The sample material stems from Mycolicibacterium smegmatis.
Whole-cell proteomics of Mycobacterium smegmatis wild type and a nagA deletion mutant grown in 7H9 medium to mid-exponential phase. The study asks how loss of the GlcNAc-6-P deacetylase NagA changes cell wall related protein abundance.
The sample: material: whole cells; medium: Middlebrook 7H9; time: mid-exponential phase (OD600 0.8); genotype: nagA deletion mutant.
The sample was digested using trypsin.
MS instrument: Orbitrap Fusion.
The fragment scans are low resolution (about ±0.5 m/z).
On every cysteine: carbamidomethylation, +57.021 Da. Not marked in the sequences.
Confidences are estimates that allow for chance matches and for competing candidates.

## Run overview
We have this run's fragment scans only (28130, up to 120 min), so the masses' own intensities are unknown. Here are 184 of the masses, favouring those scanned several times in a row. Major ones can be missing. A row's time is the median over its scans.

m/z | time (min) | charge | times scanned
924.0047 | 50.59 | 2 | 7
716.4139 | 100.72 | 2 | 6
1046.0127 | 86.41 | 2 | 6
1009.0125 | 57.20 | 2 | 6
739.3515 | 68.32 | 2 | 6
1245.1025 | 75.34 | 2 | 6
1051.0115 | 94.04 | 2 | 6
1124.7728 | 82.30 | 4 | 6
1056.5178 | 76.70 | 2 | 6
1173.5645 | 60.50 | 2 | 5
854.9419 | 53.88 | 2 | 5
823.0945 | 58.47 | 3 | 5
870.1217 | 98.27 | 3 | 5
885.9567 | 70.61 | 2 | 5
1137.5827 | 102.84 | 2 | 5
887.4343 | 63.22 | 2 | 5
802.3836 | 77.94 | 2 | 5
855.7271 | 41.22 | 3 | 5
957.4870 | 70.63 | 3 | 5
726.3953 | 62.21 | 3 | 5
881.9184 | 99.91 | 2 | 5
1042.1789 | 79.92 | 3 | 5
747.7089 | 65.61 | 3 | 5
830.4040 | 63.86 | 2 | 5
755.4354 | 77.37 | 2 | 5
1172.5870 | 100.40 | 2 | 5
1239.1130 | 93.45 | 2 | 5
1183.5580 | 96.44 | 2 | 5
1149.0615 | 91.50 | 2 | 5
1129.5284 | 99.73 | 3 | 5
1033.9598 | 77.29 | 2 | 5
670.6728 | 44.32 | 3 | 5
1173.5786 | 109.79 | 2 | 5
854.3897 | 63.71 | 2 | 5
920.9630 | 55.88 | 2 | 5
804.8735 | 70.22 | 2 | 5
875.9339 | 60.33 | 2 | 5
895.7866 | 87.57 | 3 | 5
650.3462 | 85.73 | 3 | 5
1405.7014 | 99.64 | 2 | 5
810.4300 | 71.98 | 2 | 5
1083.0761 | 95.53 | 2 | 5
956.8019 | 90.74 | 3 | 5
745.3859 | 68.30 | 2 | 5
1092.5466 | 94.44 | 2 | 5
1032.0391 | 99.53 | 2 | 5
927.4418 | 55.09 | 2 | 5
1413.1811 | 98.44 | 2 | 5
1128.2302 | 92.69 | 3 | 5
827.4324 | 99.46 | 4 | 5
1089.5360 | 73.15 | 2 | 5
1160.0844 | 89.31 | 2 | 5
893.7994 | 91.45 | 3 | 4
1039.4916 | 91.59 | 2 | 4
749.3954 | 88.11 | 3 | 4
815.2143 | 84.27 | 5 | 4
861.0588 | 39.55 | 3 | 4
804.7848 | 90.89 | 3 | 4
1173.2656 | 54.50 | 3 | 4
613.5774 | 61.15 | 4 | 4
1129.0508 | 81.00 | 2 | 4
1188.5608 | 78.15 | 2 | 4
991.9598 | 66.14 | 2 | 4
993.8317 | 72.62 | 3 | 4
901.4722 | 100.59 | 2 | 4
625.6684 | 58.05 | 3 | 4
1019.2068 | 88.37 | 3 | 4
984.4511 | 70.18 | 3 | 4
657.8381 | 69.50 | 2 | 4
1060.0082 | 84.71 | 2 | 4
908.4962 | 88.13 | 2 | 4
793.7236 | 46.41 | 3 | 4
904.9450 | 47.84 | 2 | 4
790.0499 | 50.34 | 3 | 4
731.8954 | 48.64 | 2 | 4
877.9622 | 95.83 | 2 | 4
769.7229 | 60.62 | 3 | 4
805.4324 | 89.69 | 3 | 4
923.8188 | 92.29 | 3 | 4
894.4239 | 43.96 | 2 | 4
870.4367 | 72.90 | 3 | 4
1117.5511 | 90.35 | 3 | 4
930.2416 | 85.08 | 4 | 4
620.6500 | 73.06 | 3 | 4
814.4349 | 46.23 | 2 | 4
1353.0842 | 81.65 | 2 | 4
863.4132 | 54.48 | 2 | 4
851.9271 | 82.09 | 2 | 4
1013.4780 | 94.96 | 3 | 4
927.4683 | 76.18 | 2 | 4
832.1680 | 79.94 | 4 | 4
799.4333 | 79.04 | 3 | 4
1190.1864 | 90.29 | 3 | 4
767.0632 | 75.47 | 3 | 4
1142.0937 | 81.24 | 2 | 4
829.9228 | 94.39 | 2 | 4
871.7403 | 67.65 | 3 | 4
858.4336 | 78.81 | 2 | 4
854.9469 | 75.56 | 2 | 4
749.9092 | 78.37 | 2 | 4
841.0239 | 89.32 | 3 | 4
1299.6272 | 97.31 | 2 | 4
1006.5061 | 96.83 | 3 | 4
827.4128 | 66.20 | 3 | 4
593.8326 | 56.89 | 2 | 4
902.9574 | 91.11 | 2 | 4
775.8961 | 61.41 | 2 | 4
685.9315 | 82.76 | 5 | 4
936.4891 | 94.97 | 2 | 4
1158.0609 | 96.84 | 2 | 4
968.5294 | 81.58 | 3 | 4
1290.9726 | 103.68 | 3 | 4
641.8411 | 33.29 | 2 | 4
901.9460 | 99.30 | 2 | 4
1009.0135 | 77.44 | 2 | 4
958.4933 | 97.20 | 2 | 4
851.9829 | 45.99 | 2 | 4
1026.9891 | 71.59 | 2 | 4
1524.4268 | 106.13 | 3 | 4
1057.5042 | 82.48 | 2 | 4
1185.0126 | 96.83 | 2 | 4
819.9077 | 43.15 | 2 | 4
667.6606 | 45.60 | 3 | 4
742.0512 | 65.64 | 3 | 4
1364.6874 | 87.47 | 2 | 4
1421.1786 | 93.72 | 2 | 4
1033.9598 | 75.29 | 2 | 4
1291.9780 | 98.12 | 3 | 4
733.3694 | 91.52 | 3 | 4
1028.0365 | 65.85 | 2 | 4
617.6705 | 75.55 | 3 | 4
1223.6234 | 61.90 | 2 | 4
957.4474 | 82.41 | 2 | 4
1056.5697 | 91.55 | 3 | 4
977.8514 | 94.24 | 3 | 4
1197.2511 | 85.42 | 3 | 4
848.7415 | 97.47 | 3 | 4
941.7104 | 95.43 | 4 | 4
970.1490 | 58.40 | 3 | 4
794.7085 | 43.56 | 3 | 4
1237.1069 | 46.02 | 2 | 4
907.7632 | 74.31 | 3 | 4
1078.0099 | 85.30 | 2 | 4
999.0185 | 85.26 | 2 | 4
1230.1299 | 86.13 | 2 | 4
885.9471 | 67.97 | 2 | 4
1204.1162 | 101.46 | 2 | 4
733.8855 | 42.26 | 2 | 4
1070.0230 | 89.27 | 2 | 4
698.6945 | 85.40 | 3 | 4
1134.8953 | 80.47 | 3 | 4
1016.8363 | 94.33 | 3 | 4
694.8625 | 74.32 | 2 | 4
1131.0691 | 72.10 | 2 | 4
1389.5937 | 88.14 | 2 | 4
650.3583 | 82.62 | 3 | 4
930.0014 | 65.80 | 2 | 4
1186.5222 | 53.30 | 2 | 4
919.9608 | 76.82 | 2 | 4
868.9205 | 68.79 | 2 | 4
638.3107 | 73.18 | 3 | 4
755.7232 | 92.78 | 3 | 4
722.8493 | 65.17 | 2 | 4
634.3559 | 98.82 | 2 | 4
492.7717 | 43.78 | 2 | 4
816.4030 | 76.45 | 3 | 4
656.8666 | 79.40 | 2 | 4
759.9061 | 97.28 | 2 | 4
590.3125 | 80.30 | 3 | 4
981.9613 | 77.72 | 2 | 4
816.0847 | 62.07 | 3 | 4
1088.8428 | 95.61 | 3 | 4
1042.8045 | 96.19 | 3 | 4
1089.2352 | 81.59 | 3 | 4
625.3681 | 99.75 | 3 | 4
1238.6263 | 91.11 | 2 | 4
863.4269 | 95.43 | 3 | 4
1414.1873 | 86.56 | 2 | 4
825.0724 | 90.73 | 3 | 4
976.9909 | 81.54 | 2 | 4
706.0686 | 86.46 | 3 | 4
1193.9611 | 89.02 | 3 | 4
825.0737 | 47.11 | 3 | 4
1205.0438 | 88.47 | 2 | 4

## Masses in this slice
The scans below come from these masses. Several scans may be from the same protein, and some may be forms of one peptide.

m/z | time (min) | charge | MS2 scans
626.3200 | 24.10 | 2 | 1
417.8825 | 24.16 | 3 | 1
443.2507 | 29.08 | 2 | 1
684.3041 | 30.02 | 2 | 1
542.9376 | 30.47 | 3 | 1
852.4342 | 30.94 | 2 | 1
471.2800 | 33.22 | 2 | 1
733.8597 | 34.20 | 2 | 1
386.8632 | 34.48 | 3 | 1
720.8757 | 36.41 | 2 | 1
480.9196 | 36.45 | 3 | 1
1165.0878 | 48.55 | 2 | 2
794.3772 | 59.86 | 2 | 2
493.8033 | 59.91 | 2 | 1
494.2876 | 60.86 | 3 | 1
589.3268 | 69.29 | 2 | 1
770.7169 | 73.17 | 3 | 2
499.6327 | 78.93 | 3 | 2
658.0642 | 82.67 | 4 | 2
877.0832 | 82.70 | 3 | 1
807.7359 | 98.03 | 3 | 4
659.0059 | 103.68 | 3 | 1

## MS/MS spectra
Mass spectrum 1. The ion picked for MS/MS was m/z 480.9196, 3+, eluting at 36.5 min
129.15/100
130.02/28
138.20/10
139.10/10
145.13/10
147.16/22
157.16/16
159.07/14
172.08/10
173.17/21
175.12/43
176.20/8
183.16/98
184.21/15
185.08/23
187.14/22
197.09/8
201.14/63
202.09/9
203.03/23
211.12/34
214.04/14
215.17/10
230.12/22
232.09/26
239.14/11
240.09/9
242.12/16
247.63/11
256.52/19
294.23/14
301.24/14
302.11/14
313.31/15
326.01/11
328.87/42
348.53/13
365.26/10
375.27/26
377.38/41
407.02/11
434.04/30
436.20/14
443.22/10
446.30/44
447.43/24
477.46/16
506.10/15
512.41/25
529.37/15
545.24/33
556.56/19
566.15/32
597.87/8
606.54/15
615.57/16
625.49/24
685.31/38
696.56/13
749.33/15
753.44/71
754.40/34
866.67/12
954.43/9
Peptide: EVDSGSLGALHTVR
Confidence in the match: 99%
Annotation:
| m/z | ion |
|---|---|
| 175.12 | y1 +R |
| 375.27 | y3 +TV |
| 512.41 | y4 +H |
| 625.49 | y5 +L |
| 696.56 | y6 +A |
| 753.44 | y7 +G |
| 377.38 | y7++ |
| 866.67 | y8 +L |
| 434.04 | y8++ |
| 477.46 | y9++ +S |
| 506.10 | y10++ +G |
| 157.16 | y1-H2O |
| 211.12 | b2-H2O |
| 201.14 | a2 |
| 754.40 | y7 isotope |

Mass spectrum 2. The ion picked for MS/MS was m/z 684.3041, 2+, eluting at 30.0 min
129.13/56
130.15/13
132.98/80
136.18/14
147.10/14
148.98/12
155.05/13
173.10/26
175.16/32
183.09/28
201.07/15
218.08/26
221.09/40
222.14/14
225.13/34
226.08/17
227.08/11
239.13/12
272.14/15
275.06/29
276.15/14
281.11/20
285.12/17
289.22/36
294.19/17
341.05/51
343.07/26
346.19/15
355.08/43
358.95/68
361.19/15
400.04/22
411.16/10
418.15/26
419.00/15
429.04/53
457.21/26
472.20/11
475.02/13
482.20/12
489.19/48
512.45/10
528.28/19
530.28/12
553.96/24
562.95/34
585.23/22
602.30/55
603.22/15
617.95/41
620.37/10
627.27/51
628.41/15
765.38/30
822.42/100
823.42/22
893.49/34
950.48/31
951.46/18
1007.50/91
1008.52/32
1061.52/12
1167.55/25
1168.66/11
Peptide: EACGGAGYLAENR
Confidence in the match: 99%
Annotation:
| m/z | ion |
|---|---|
| 175.16 | y1 +R |
| 289.22 | y2 +N |
| 489.19 | y4 +AE |
| 602.30 | y5 +L |
| 765.38 | y6 +Y |
| 822.42 | y7 +G |
| 893.49 | y8 +A |
| 950.48 | y9 +G |
| 1007.50 | y10 +G |
| 1167.55 | y11 +C |
| 201.07 | b2 +EA |
| 361.19 | b3 +C |
| 272.14 | y2-NH3 |
| 472.20 | y4-NH3 |
| 183.09 | b2-H2O |
| 343.07 | b3-H2O |
| 457.21 | b5-H2O |
| 528.28 | b6-H2O |
| 585.23 | b7-H2O |
| 1061.52 | b11-H2O |
| 173.10 | a2 |
| 418.15 | b4 or y3 |
| 136.18 | imm Y |
| 823.42 | y7 isotope |
| 951.46 | y9 isotope |
| 1008.52 | y10 isotope |
| 1168.66 | y11 isotope |

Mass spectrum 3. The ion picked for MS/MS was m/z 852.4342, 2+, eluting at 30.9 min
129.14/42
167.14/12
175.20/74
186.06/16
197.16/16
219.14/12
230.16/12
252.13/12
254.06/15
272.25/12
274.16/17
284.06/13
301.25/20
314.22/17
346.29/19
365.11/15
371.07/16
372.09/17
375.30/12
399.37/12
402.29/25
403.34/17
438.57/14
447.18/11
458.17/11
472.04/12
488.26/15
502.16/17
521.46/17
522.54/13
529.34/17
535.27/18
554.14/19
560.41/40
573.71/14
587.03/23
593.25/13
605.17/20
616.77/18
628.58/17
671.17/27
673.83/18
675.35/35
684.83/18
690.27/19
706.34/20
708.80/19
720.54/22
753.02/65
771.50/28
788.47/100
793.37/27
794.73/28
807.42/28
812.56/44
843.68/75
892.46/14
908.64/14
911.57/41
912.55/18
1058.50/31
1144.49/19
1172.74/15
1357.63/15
Peptide: KAFGQNFVHDANTVR
Confidence in the match: 99%
Annotation:
| m/z | ion |
|---|---|
| 175.20 | y1 +R |
| 274.16 | y2 +V |
| 375.30 | y3 +T |
| 560.41 | y5 +AN |
| 675.35 | y6 +D |
| 812.56 | y7 +H |
| 911.57 | y8 +V |
| 1058.50 | y9 +F |
| 1172.74 | y10 +N |
| 587.03 | y10++ |
| 1357.63 | y12 +GQ |
| 753.02 | y13++ +F |
| 788.47 | y14++ +A |
| 793.37 | b7 |
| 892.46 | b8 +V |
| 1144.49 | b10 +HD |
| 843.68 | precursor-H2O++ |
| 912.55 | y8 isotope |

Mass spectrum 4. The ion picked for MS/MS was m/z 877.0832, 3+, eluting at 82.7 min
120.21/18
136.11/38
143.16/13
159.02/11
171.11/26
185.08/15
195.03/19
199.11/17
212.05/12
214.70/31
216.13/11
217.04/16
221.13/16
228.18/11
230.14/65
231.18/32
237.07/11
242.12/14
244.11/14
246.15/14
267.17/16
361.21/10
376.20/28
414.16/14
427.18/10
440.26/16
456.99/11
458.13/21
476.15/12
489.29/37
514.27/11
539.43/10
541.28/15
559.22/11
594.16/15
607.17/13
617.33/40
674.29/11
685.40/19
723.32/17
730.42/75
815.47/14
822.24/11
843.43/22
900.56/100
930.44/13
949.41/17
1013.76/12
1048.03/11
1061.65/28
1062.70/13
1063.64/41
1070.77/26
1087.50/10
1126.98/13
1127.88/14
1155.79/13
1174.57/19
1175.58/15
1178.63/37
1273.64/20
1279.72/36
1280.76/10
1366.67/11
Peptide: TQFSAPDDEHEVVIMDYLVHQR
Confidence in the match: 90%
Annotation:
| m/z | ion |
|---|---|
| 440.26 | y3 +HQR |
| 539.43 | y4 +V |
| 815.47 | y6 +YL |
| 930.44 | y7 +D |
| 1061.65 | y8 +M |
| 1174.57 | y9 +I |
| 1273.64 | y10 +V |
| 1048.03 | y17++ |
| 1126.98 | y19++ +SA |
| 230.14 | b2 +TQ |
| 212.05 | b2-H2O |
| 120.21 | imm F |
| 136.11 | imm Y |
| 1062.70 | y8 isotope |
| 1175.58 | y9 isotope |

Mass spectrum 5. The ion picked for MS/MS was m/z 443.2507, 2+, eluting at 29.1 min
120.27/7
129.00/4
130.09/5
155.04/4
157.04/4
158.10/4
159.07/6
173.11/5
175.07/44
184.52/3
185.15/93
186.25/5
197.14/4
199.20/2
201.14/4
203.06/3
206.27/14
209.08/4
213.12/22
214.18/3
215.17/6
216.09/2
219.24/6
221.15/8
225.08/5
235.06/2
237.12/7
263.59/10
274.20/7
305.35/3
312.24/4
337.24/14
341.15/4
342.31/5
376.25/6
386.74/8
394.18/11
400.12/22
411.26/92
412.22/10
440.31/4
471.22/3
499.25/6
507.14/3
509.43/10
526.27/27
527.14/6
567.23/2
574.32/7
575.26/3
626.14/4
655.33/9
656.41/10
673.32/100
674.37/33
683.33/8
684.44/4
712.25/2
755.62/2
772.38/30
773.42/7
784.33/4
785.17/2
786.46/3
Peptide: IVFDHVR
Confidence in the match: 99%
Annotation:
| m/z | ion |
|---|---|
| 175.07 | y1 +R |
| 274.20 | y2 +V |
| 411.26 | y3 +H |
| 526.27 | y4 +D |
| 263.59 | y4++ |
| 673.32 | y5 +F |
| 337.24 | y5++ |
| 772.38 | y6 +V |
| 213.12 | b2 +IV |
| 157.04 | y1-H2O |
| 394.18 | y3-NH3 |
| 655.33 | y5-H2O |
| 185.15 | a2 |
| 683.33 | a6 |
| 412.22 | y3 isotope |
| 527.14 | y4 isotope |
| 674.37 | y5 isotope |
| 773.42 | y6 isotope |

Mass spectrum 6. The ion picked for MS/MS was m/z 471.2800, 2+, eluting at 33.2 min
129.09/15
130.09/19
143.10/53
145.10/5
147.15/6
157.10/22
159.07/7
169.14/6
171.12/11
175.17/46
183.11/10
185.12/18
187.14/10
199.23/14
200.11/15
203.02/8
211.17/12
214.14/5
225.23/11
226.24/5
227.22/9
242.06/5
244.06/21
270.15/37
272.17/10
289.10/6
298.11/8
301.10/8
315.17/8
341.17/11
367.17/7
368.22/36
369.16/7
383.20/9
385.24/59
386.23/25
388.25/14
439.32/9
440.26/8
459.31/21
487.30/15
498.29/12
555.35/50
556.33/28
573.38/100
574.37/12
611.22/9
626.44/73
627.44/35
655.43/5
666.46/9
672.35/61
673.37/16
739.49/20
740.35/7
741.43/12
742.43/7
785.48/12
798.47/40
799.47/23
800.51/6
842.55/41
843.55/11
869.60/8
Peptide: VGLVNAVNR
Confidence in the match: 99%
Annotation:
| m/z | ion |
|---|---|
| 175.17 | y1 +R |
| 289.10 | y2 +N |
| 388.25 | y3 +V |
| 459.31 | y4 +A |
| 573.38 | y5 +N |
| 672.35 | y6 +V |
| 785.48 | y7 +L |
| 842.55 | y8 +G |
| 157.10 | b2 +VG |
| 270.15 | b3 +L |
| 272.17 | y2-NH3 |
| 655.43 | y6-NH3 |
| 129.09 | a2 |
| 739.49 | a8 |
| 574.37 | y5 isotope |
| 673.37 | y6 isotope |
| 843.55 | y8 isotope |

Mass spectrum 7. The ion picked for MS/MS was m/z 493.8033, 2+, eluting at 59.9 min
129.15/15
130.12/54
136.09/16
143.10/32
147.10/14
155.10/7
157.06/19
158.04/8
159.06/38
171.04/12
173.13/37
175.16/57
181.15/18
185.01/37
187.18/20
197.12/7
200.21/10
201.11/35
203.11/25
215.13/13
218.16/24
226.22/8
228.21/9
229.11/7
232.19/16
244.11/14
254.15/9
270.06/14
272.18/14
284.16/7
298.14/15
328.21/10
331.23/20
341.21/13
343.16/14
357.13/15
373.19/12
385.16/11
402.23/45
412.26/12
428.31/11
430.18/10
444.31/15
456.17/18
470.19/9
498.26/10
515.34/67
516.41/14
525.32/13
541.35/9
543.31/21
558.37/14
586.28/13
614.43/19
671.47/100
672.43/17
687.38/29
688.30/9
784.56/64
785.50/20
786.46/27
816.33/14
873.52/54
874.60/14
Peptide: TTLGVIGLGR
Confidence in the match: 99%
Annotation:
| m/z | ion |
|---|---|
| 232.19 | y2 +GR |
| 402.23 | y4 +GL |
| 515.34 | y5 +I |
| 614.43 | y6 +V |
| 671.47 | y7 +G |
| 784.56 | y8 +L |
| 203.11 | b2 +TT |
| 373.19 | b4 +LG |
| 215.13 | y2-NH3 |
| 328.21 | y3-NH3 |
| 298.14 | b3-H2O |
| 175.16 | y1 or a2 |
| 516.41 | y5 isotope |
| 672.43 | y7 isotope |
| 785.50 | y8 isotope |

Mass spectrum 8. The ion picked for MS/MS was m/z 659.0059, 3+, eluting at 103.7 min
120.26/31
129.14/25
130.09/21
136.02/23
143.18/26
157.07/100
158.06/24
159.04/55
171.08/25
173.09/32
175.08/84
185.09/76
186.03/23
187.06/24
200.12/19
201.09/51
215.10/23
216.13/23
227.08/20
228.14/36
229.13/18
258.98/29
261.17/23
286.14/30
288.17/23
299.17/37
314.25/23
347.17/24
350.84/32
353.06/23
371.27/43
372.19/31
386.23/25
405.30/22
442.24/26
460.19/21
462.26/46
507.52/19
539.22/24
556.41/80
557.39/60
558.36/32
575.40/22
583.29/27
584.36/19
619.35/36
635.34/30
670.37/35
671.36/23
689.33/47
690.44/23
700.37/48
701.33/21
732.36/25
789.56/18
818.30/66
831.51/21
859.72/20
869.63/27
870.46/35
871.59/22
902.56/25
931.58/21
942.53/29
Peptide: AGVQWGLFGGAIENLGTER
Confidence in the match: 99%
Annotation:
| m/z | ion |
|---|---|
| 175.08 | y1 +R |
| 405.30 | y3 +TE |
| 462.26 | y4 +G |
| 575.40 | y5 +L |
| 288.17 | y5++ |
| 689.33 | y6 +N |
| 818.30 | y7 +E |
| 931.58 | y8 +I |
| 129.14 | b2 +AG |
| 228.14 | b3 +V |
| 157.07 | y1-H2O |
| 200.12 | a3 |
| 159.04 | imm W |
| 690.44 | y6 isotope |

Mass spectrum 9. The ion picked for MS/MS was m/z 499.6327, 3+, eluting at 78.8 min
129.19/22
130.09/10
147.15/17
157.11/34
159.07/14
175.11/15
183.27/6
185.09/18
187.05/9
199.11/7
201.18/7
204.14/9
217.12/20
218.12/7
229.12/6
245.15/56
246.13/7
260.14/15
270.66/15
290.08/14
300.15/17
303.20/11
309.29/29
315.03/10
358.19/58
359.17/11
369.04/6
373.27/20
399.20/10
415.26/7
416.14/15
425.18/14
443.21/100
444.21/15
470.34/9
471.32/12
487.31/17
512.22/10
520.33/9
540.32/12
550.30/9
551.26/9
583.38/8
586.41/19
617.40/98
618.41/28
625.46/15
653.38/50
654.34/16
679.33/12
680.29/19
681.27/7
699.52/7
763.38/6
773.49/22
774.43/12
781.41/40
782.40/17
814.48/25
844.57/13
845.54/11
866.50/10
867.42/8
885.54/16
Peptide: KGEAGPLAGVPFLLK
Confidence in the match: 99%
Annotation:
| m/z | ion |
|---|---|
| 147.15 | y1 +K |
| 260.14 | y2 +L |
| 373.27 | y3 +L |
| 520.33 | y4 +F |
| 617.40 | y5 +P |
| 309.29 | y5++ |
| 773.49 | y7 +GV |
| 844.57 | y8 +A |
| 443.21 | b5 |
| 540.32 | b6 +P |
| 270.66 | b6++ |
| 653.38 | b7 +L |
| 781.41 | b9 +AG |
| 699.52 | y6-NH3 |
| 425.18 | b5-H2O |
| 763.38 | b9-H2O |
| 358.19 | a4 |
| 415.26 | a5 |
| 444.21 | b5 isotope |
| 618.41 | y5 isotope |
| 654.34 | b7 isotope |
| 774.43 | y7 isotope |
| 782.40 | b9 isotope |

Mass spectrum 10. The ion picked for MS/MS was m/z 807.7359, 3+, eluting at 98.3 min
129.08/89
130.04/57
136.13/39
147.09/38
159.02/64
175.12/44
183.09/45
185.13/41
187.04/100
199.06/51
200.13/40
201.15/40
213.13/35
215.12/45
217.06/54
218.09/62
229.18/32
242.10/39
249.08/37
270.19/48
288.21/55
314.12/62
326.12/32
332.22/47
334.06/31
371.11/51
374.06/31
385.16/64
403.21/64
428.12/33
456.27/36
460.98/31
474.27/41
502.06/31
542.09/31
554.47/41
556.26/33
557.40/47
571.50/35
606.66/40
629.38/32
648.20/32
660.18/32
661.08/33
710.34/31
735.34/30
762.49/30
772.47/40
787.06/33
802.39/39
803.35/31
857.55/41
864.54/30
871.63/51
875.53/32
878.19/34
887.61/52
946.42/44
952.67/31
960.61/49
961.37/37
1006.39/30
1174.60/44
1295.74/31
Peptide: ADTDVFTTFEGDNHVLTQLVAK
Confidence in the match: 90%
Annotation:
| m/z | ion |
|---|---|
| 147.09 | y1 +K |
| 218.09 | y2 +A |
| 772.47 | y7 |
| 871.63 | y8 +V |
| 648.20 | y12++ |
| 960.61 | y17++ |
| 187.04 | b2 +AD |
| 288.21 | b3 +T |
| 403.21 | b4 +D |
| 270.19 | b3-H2O |
| 385.16 | b4-H2O |

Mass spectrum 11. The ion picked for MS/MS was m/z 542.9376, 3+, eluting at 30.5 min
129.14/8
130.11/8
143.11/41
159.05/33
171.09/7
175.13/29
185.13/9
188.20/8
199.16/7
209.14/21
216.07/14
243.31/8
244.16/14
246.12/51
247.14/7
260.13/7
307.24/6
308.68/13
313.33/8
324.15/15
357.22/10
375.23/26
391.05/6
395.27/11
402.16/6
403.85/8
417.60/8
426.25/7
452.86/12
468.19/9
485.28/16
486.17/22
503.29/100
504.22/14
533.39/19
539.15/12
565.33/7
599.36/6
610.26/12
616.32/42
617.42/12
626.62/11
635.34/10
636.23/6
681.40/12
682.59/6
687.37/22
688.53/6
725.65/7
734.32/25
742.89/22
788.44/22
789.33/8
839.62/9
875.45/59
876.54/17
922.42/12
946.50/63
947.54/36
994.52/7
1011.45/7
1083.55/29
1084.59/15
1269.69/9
Peptide: AANTWHASTAIQEAR
Confidence in the match: 99%
Annotation:
| m/z | ion |
|---|---|
| 175.13 | y1 +R |
| 246.12 | y2 +A |
| 375.23 | y3 +E |
| 188.20 | y3++ |
| 503.29 | y4 +Q |
| 616.32 | y5 +I |
| 308.68 | y5++ |
| 687.37 | y6 +A |
| 788.44 | y7 +T |
| 875.45 | y8 +S |
| 946.50 | y9 +A |
| 1083.55 | y10 +H |
| 1269.69 | y11 +W |
| 635.34 | y11++ |
| 742.89 | y13++ +NT |
| 143.11 | b2 +AA |
| 129.14 | b3++ +N |
| 681.40 | b6 +TWH |
| 1011.45 | b10 |
| 357.22 | y3-H2O |
| 485.28 | y4-H2O |
| 486.17 | y4-NH3 |
| 599.36 | y5-NH3 |
| 533.39 | y10-H2O++ |
| 922.42 | b9-H2O |
| 994.52 | b10-NH3 |
| 159.05 | imm W |
| 504.22 | y4 isotope |
| 617.42 | y5 isotope |
| 682.59 | b6 isotope |
| 688.53 | y6 isotope |
| 789.33 | y7 isotope |
| 876.54 | y8 isotope |
| 947.54 | y9 isotope |
| 1084.59 | y10 isotope |

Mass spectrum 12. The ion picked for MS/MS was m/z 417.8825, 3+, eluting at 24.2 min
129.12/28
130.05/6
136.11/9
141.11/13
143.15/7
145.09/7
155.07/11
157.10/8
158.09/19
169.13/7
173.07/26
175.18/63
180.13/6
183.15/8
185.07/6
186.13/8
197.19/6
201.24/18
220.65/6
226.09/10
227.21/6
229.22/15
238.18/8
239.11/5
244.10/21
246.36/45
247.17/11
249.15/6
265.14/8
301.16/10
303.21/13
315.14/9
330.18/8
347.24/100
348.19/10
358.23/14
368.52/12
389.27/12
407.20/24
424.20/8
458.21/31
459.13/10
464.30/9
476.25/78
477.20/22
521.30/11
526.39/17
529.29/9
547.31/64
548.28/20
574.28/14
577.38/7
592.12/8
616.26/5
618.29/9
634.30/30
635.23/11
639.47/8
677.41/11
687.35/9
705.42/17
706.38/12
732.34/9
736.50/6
Peptide: KDYIGGAAETAR
Confidence in the match: 99%
Annotation:
| m/z | ion |
|---|---|
| 175.18 | y1 +R |
| 246.36 | y2 +A |
| 347.24 | y3 +T |
| 476.25 | y4 +E |
| 547.31 | y5 +A |
| 618.29 | y6 +A |
| 732.34 | y8 +GG |
| 244.10 | b2 +KD |
| 407.20 | b3 +Y |
| 577.38 | b5 +IG |
| 634.30 | b6 +G |
| 705.42 | b7 +A |
| 157.10 | y1-H2O |
| 158.09 | y1-NH3 |
| 330.18 | y3-NH3 |
| 529.29 | y5-H2O |
| 616.26 | b6-H2O |
| 687.35 | b7-H2O |
| 136.11 | imm Y |
| 477.20 | y4 isotope |
| 548.28 | y5 isotope |
| 635.23 | b6 isotope |

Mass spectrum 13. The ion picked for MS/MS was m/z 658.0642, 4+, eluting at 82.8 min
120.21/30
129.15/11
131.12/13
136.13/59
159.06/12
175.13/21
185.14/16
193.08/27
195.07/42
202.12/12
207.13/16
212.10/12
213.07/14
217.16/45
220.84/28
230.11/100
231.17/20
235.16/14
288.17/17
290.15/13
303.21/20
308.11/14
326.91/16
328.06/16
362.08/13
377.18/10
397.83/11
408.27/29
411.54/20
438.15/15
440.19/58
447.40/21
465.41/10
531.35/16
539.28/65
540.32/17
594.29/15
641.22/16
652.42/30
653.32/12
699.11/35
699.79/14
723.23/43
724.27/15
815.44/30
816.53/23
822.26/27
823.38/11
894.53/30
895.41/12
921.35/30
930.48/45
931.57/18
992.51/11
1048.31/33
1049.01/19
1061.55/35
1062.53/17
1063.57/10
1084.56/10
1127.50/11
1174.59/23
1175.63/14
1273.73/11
Same neutral mass as scan 4, in a different charge state and at about the same time. The peaks in common include that scan's y3, y4, y6, y7, y8, y9, y10 and y17++.
Peptide: TQFSAPDDEHEVVIMDYLVHQR
Confidence in the match: 99%
Annotation:
| m/z | ion |
|---|---|
| 175.13 | y1 +R |
| 303.21 | y2 +Q |
| 440.19 | y3 +H |
| 220.84 | y3++ |
| 539.28 | y4 +V |
| 652.42 | y5 +L |
| 326.91 | y5++ |
| 815.44 | y6 +Y |
| 408.27 | y6++ |
| 930.48 | y7 +D |
| 1061.55 | y8 +M |
| 531.35 | y8++ |
| 1174.59 | y9 +I |
| 1273.73 | y10 +V |
| 1048.31 | y17++ |
| 699.11 | y17+++ |
| 1127.50 | y19++ +SA |
| 230.11 | b2 +TQ |
| 377.18 | b3 +F |
| 212.10 | b2-H2O |
| 213.07 | b2-NH3 |
| 202.12 | a2 |
| 120.21 | imm F |
| 136.13 | imm Y |
| 540.32 | y4 isotope |
| 653.32 | y5 isotope |
| 931.57 | y7 isotope |
| 1062.53 | y8 isotope |
| 1175.63 | y9 isotope |

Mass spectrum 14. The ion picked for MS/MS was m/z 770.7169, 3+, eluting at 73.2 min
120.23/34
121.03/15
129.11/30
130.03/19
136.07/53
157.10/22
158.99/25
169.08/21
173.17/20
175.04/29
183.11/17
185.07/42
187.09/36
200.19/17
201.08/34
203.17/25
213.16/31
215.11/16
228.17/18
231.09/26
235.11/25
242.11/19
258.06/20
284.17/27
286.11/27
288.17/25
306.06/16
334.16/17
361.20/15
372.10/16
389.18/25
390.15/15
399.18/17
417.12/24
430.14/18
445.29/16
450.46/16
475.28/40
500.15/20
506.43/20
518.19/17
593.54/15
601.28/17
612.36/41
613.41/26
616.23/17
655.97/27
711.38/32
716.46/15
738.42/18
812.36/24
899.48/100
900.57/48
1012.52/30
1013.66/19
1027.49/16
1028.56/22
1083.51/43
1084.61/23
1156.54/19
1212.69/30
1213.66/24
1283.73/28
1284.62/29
Peptide: EGFTTTGVAYAEAISTVHAQTR
Confidence in the match: 99%
Annotation:
| m/z | ion |
|---|---|
| 175.04 | y1 +R |
| 475.28 | y4 +AQT |
| 612.36 | y5 +H |
| 711.38 | y6 +V |
| 812.36 | y7 +T |
| 899.48 | y8 +S |
| 450.46 | y8++ |
| 1012.52 | y9 +I |
| 1083.51 | y10 +A |
| 1212.69 | y11 +E |
| 1283.73 | y12 +A |
| 187.09 | b2 +EG |
| 334.16 | b3 +F |
| 1027.49 | b10 |
| 157.10 | y1-H2O |
| 169.08 | b2-H2O |
| 417.12 | b4-H2O |
| 518.19 | b5-H2O |
| 306.06 | a3 |
| 120.23 | imm F |
| 136.07 | imm Y |
| 900.57 | y8 isotope |
| 1013.66 | y9 isotope |
| 1084.61 | y10 isotope |
| 1213.66 | y11 isotope |

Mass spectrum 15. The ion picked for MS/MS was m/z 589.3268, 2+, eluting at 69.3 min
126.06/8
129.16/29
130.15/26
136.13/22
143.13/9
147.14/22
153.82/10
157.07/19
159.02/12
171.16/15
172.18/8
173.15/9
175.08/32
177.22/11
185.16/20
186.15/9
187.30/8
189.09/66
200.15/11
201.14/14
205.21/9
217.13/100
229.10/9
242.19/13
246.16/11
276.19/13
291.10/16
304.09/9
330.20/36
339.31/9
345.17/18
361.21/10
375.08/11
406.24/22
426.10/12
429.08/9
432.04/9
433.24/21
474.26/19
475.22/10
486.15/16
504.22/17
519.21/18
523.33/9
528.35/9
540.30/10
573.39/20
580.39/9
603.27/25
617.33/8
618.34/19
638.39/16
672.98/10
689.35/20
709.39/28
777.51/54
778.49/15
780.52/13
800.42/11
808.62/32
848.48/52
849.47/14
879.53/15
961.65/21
Peptide: SELAGFVEVVK
Confidence in the match: 99%
Annotation:
| m/z | ion |
|---|---|
| 147.14 | y1 +K |
| 246.16 | y2 +V |
| 345.17 | y3 +V |
| 474.26 | y4 +E |
| 573.39 | y5 +V |
| 777.51 | y7 +GF |
| 848.48 | y8 +A |
| 961.65 | y9 +L |
| 217.13 | b2 +SE |
| 330.20 | b3 +L |
| 129.16 | y1-H2O |
| 189.09 | a2 |
| 580.39 | precursor-H2O++ |
| 778.49 | y7 isotope |
| 849.47 | y8 isotope |

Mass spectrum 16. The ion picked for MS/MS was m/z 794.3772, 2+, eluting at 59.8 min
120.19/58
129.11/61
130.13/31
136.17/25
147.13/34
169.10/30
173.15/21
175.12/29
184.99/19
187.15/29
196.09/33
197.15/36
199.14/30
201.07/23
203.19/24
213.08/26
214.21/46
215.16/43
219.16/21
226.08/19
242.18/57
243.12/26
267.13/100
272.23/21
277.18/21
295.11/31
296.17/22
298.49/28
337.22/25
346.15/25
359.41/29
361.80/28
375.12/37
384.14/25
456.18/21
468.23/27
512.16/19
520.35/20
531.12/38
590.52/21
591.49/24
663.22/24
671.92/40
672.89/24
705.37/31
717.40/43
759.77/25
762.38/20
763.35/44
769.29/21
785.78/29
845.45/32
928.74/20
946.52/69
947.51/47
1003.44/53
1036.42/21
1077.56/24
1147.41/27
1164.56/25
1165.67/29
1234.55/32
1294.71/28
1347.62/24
Peptide: FFESMTQTQIAER
Confidence in the match: 99%
Annotation:
| m/z | ion |
|---|---|
| 175.12 | y1 +R |
| 375.12 | y3 +AE |
| 717.40 | y6 +TQI |
| 359.41 | y6++ |
| 845.45 | y7 +Q |
| 946.52 | y8 +T |
| 1077.56 | y9 +M |
| 1164.56 | y10 +S |
| 295.11 | b2 +FF |
| 277.18 | b2-H2O |
| 267.13 | a2 |
| 947.51 | y8 isotope |

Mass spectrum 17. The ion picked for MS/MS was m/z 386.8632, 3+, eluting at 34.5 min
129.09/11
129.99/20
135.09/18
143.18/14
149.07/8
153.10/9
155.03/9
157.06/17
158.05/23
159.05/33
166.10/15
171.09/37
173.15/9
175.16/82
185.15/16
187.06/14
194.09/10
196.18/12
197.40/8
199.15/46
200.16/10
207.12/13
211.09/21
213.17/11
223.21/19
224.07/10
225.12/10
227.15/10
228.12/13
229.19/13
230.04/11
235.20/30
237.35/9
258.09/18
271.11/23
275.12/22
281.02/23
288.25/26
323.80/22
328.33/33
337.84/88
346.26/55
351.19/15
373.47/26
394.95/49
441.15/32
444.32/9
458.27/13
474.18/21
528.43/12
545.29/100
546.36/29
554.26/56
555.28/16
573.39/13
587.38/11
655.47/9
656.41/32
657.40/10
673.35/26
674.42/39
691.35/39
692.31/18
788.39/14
Peptide: AGLQPSTDDVR
Confidence in the match: 55%
Next best: DPSAQDSIVAR (prob. 15%)
More than one sequence is compatible with the scan.
Annotation (best match):
| m/z | ion |
|---|---|
| 175.16 | y1 +R |
| 394.95 | y7++ |
| 129.09 | b2 +AG |
| 554.26 | b6 |
| 655.47 | b7 +T |
| 328.33 | b7++ |
| 158.05 | y1-NH3 |
| 555.28 | b6 isotope |

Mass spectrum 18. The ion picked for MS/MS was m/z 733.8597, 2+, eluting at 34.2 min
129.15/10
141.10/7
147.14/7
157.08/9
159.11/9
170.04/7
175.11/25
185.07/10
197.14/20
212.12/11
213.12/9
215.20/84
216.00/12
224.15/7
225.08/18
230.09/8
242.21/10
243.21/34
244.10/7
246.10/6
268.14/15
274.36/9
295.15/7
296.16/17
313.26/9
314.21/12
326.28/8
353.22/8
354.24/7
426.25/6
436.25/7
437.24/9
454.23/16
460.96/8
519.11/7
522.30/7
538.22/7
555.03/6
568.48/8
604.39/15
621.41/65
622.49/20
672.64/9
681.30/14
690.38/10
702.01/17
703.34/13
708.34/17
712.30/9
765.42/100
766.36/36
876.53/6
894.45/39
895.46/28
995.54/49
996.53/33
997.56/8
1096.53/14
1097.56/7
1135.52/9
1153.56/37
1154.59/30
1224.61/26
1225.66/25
Peptide: ELAGTTEGSPSYVR
Confidence in the match: 99%
Annotation:
| m/z | ion |
|---|---|
| 175.11 | y1 +R |
| 437.24 | y3 +YV |
| 621.41 | y5 +PS |
| 708.34 | y6 +S |
| 765.42 | y7 +G |
| 894.45 | y8 +E |
| 995.54 | y9 +T |
| 1096.53 | y10 +T |
| 1153.56 | y11 +G |
| 1224.61 | y12 +A |
| 243.21 | b2 +EL |
| 314.21 | b3 +A |
| 157.08 | y1-H2O |
| 690.38 | y6-H2O |
| 876.53 | y8-H2O |
| 1135.52 | y11-H2O |
| 568.48 | y11-H2O++ |
| 225.08 | b2-H2O |
| 296.16 | b3-H2O |
| 353.22 | b4-H2O |
| 454.23 | b5-H2O |
| 215.20 | a2 |
| 622.49 | y5 isotope |
| 766.36 | y7 isotope |
| 895.46 | y8 isotope |
| 996.53 | y9 isotope |
| 1097.56 | y10 isotope |
| 1154.59 | y11 isotope |
| 1225.66 | y12 isotope |

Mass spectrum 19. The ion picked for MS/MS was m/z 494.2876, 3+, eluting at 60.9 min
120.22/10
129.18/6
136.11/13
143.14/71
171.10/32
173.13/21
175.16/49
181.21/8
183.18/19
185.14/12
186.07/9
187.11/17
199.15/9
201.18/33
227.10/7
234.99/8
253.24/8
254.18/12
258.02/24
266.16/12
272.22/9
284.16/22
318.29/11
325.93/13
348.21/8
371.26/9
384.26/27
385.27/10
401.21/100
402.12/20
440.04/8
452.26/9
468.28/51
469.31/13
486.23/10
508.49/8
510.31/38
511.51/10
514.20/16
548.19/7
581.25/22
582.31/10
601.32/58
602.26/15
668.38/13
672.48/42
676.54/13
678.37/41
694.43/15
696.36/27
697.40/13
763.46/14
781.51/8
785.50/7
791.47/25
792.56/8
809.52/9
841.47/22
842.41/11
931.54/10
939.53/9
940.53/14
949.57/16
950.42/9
Peptide: ESLRPLLASLPER
Confidence in the match: 99%
Annotation:
| m/z | ion |
|---|---|
| 175.16 | y1 +R |
| 401.21 | y3 +PE |
| 201.18 | y3++ |
| 514.20 | y4 +L |
| 601.32 | y5 +S |
| 672.48 | y6 +A |
| 785.50 | y7 +L |
| 676.54 | y12++ |
| 486.23 | b4 |
| 696.36 | b6 +PL |
| 809.52 | b7 +L |
| 468.28 | b4-H2O |
| 678.37 | b6-H2O |
| 791.47 | b7-H2O |
| 949.57 | b9-H2O |
| 402.12 | y3 isotope |
| 469.31 | b4-H2O isotope |
| 602.26 | y5 isotope |
| 697.40 | b6 isotope |
| 792.56 | b7-H2O isotope |
| 950.42 | b9-H2O isotope |

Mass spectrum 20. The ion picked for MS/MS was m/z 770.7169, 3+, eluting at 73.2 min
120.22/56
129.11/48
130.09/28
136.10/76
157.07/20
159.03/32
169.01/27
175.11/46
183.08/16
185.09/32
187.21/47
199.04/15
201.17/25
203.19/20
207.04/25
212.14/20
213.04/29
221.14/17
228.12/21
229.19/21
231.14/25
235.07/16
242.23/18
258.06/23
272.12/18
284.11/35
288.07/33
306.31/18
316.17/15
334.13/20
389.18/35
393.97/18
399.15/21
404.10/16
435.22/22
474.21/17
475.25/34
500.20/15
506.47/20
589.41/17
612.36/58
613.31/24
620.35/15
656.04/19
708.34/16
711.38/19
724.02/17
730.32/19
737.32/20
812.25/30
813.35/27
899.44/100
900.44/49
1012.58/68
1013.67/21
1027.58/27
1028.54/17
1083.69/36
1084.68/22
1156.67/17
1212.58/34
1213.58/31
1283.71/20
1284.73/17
The same precursor as scan 14 and at about the same time. The peaks in common include that scan's y5, y6, y7, y8, y9, y10, y11 and y12.
Peptide: EGFTTTGVAYAEAISTVHAQTR
Confidence in the match: 99%
Annotation:
| m/z | ion |
|---|---|
| 175.11 | y1 +R |
| 404.10 | y3 +QT |
| 475.25 | y4 +A |
| 612.36 | y5 +H |
| 711.38 | y6 +V |
| 812.25 | y7 +T |
| 899.44 | y8 +S |
| 1012.58 | y9 +I |
| 1083.69 | y10 +A |
| 1212.58 | y11 +E |
| 1283.71 | y12 +A |
| 724.02 | y13++ +Y |
| 187.21 | b2 +EG |
| 334.13 | b3 +F |
| 435.22 | b4 +T |
| 1027.58 | b10 |
| 157.07 | y1-H2O |
| 169.01 | b2-H2O |
| 316.17 | b3-H2O |
| 159.03 | a2 |
| 120.22 | imm F |
| 136.10 | imm Y |
| 613.31 | y5 isotope |
| 900.44 | y8 isotope |
| 1013.67 | y9 isotope |
| 1028.54 | b10 isotope |
| 1084.68 | y10 isotope |
| 1213.58 | y11 isotope |
| 1284.73 | y12 isotope |

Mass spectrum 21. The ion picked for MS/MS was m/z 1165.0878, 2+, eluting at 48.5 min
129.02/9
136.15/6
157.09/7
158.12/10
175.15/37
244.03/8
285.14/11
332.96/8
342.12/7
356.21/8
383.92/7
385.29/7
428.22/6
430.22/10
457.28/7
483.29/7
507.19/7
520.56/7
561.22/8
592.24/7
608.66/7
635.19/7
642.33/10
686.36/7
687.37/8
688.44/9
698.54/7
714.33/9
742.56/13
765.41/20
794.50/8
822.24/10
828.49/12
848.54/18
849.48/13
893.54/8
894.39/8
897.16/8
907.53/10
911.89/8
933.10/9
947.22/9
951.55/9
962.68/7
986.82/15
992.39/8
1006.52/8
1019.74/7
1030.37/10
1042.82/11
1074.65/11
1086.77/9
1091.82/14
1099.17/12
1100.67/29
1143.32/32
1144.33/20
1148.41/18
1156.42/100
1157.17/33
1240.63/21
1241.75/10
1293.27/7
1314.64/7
Peptide: ENLSNEVFRPHYTPNTAIAR
Confidence in the match: 99%
Annotation:
| m/z | ion |
|---|---|
| 175.15 | y1 +R |
| 430.22 | y4 +AIA |
| 742.56 | y7 +PNT |
| 1006.52 | y9 +YT |
| 1240.63 | y11 +PH |
| 822.24 | y14++ +VFR |
| 1100.67 | y19++ |
| 244.03 | b2 +EN |
| 687.37 | b6 |
| 794.50 | b13++ |
| 157.09 | y1-H2O |
| 158.12 | y1-NH3 |
| 342.12 | y3-NH3 |
| 1156.42 | precursor-H2O++ |
| 136.15 | imm Y |
| 1241.75 | y11 isotope |

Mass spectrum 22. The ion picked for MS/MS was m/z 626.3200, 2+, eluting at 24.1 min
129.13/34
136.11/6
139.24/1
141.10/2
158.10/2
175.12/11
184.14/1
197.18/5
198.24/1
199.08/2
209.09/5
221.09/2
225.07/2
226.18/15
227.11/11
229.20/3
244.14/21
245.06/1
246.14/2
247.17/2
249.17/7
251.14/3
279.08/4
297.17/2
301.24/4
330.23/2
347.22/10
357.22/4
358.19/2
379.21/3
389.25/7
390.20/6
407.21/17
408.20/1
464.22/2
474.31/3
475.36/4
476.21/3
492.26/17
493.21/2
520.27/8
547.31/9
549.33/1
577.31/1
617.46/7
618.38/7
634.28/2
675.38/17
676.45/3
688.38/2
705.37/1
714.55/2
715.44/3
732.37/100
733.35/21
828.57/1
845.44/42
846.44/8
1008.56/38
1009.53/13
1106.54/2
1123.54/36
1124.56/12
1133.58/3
The same neutral mass as scan 12, at another charge and at about the same time. Shared peaks include that scan's b3, b7, y1, y2, y3, y4, y5 and y8.
Peptide: KDYIGGAAETAR
Confidence in the match: 99%
Annotation:
| m/z | ion |
|---|---|
| 175.12 | y1 +R |
| 246.14 | y2 +A |
| 347.22 | y3 +T |
| 476.21 | y4 +E |
| 547.31 | y5 +A |
| 675.38 | y7 +GA |
| 732.37 | y8 +G |
| 845.44 | y9 +I |
| 1008.56 | y10 +Y |
| 1123.54 | y11 +D |
| 244.14 | b2 +KD |
| 407.21 | b3 +Y |
| 520.27 | b4 +I |
| 705.37 | b7 +GGA |
| 158.10 | y1-NH3 |
| 229.20 | y2-NH3 |
| 330.23 | y3-NH3 |
| 715.44 | y8-NH3 |
| 226.18 | b2-H2O |
| 389.25 | b3-H2O |
| 379.21 | a3 |
| 492.26 | a4 |
| 136.11 | imm Y |
| 408.20 | b3 isotope |
| 676.45 | y7 isotope |
| 733.35 | y8 isotope |
| 846.44 | y9 isotope |
| 1009.53 | y10 isotope |
| 1124.56 | y11 isotope |

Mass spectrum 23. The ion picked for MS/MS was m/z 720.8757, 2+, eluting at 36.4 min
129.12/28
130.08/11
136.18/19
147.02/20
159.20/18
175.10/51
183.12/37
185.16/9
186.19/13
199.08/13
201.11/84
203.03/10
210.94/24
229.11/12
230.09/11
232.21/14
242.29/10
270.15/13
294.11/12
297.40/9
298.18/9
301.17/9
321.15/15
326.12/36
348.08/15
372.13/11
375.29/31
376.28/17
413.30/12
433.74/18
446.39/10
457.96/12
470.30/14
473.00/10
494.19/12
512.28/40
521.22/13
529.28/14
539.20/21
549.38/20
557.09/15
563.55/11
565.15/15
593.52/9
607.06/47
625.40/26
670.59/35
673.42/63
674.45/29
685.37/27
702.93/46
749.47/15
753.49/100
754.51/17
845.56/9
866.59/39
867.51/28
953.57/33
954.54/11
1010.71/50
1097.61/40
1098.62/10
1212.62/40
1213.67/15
The same neutral mass as scan 1, at another charge and at about the same time. Shared peaks include that scan's y1, y3, y4, y5, y7, y8 and y8++.
Peptide: EVDSGSLGALHTVR
Confidence in the match: 99%
Annotation:
| m/z | ion |
|---|---|
| 175.10 | y1 +R |
| 375.29 | y3 +TV |
| 512.28 | y4 +H |
| 625.40 | y5 +L |
| 753.49 | y7 +GA |
| 866.59 | y8 +L |
| 433.74 | y8++ |
| 953.57 | y9 +S |
| 1010.71 | y10 +G |
| 1097.61 | y11 +S |
| 549.38 | y11++ |
| 1212.62 | y12 +D |
| 607.06 | y12++ |
| 229.11 | b2 +EV |
| 326.12 | b3-H2O |
| 470.30 | b5-H2O |
| 201.11 | a2 |
| 754.51 | y7 isotope |
| 954.54 | y9 isotope |
| 1098.62 | y11 isotope |
| 1213.67 | y12 isotope |

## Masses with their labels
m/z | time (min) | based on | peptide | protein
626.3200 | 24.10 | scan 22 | KDYIGGAAETAR | acyl-CoA oxidase (A0R0Q9)
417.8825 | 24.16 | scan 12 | KDYIGGAAETAR | acyl-CoA oxidase (A0R0Q9)
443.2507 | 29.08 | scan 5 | IVFDHVR | acyl-CoA oxidase (A0R0Q9)
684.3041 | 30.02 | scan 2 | EACGGAGYLAENR | acyl-CoA oxidase (A0R0Q9)
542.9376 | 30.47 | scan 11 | AANTWHASTAIQEAR | acyl-CoA oxidase (A0R0Q9)
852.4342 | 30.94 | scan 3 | KAFGQNFVHDANTVR | ksgA
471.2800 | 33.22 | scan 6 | VGLVNAVNR | RNA polymerase sigma-F factor (A0QTD8)
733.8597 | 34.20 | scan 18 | ELAGTTEGSPSYVR | RNA polymerase sigma-F factor (A0QTD8)
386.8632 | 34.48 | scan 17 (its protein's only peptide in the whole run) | AGLQPSTDDVR (uncertain) | ATP-dependent DNA helicase UvrD2 (A0QTT0), if the peptide is right (rests on one peptide)
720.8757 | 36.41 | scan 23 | EVDSGSLGALHTVR | Myo-inositol 2-dehydrogenase (I7GCM4)
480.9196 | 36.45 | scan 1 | EVDSGSLGALHTVR | Myo-inositol 2-dehydrogenase (I7GCM4)
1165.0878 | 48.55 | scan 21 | ENLSNEVFRPHYTPNTAIAR | acyl-CoA oxidase (A0R0Q9)
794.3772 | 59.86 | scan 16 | FFESMTQTQIAER | RNA polymerase sigma-F factor (A0QTD8)
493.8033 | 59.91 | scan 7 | TTLGVIGLGR | Myo-inositol 2-dehydrogenase (I7GCM4)
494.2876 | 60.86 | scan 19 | ESLRPLLASLPER | RNA polymerase sigma-F factor (A0QTD8)
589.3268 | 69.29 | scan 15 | SELAGFVEVVK | Myo-inositol 2-dehydrogenase (I7GCM4)
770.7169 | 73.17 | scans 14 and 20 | EGFTTTGVAYAEAISTVHAQTR | amidase (A0QY21)
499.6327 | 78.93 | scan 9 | KGEAGPLAGVPFLLK | amidase (A0QY21)
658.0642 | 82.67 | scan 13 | TQFSAPDDEHEVVIMDYLVHQR | acyl-CoA oxidase (A0R0Q9)
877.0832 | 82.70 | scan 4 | TQFSAPDDEHEVVIMDYLVHQR | acyl-CoA oxidase (A0R0Q9)
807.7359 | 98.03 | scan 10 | ADTDVFTTFEGDNHVLTQLVAK | acyl-CoA oxidase (A0R0Q9)
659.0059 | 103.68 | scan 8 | AGVQWGLFGGAIENLGTER | acyl-CoA oxidase (A0R0Q9)

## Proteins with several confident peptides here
- Scans 1, 7, 15 and 23: 3 peptides of Myo-inositol 2-dehydrogenase (MSMEI_4532, I7GCM4). These scans cover residues 2-11, 133-146 and 285-295 of its 335 residues.
- Scans 2, 4, 5, 8, 10, 11, 12, 13, 21 and 22: 8 peptides of acyl-CoA oxidase (MSMEG_4474, A0R0Q9). These scans cover residues 25-44, 95-113, 169-180, 235-241, 308-329, 378-405 and 411-432 of its 640 residues.
- Scans 6, 16, 18 and 19: 4 peptides of RNA polymerase sigma-F factor (MSMEG_1804, A0QTD8). These scans cover residues 14-27, 63-71, 193-205 and 214-226 of its 250 residues.
- Scans 9, 14 and 20: 2 peptides of amidase (MSMEG_3505, A0QY21). These scans cover residues 71-85 and 358-379 of its 490 residues.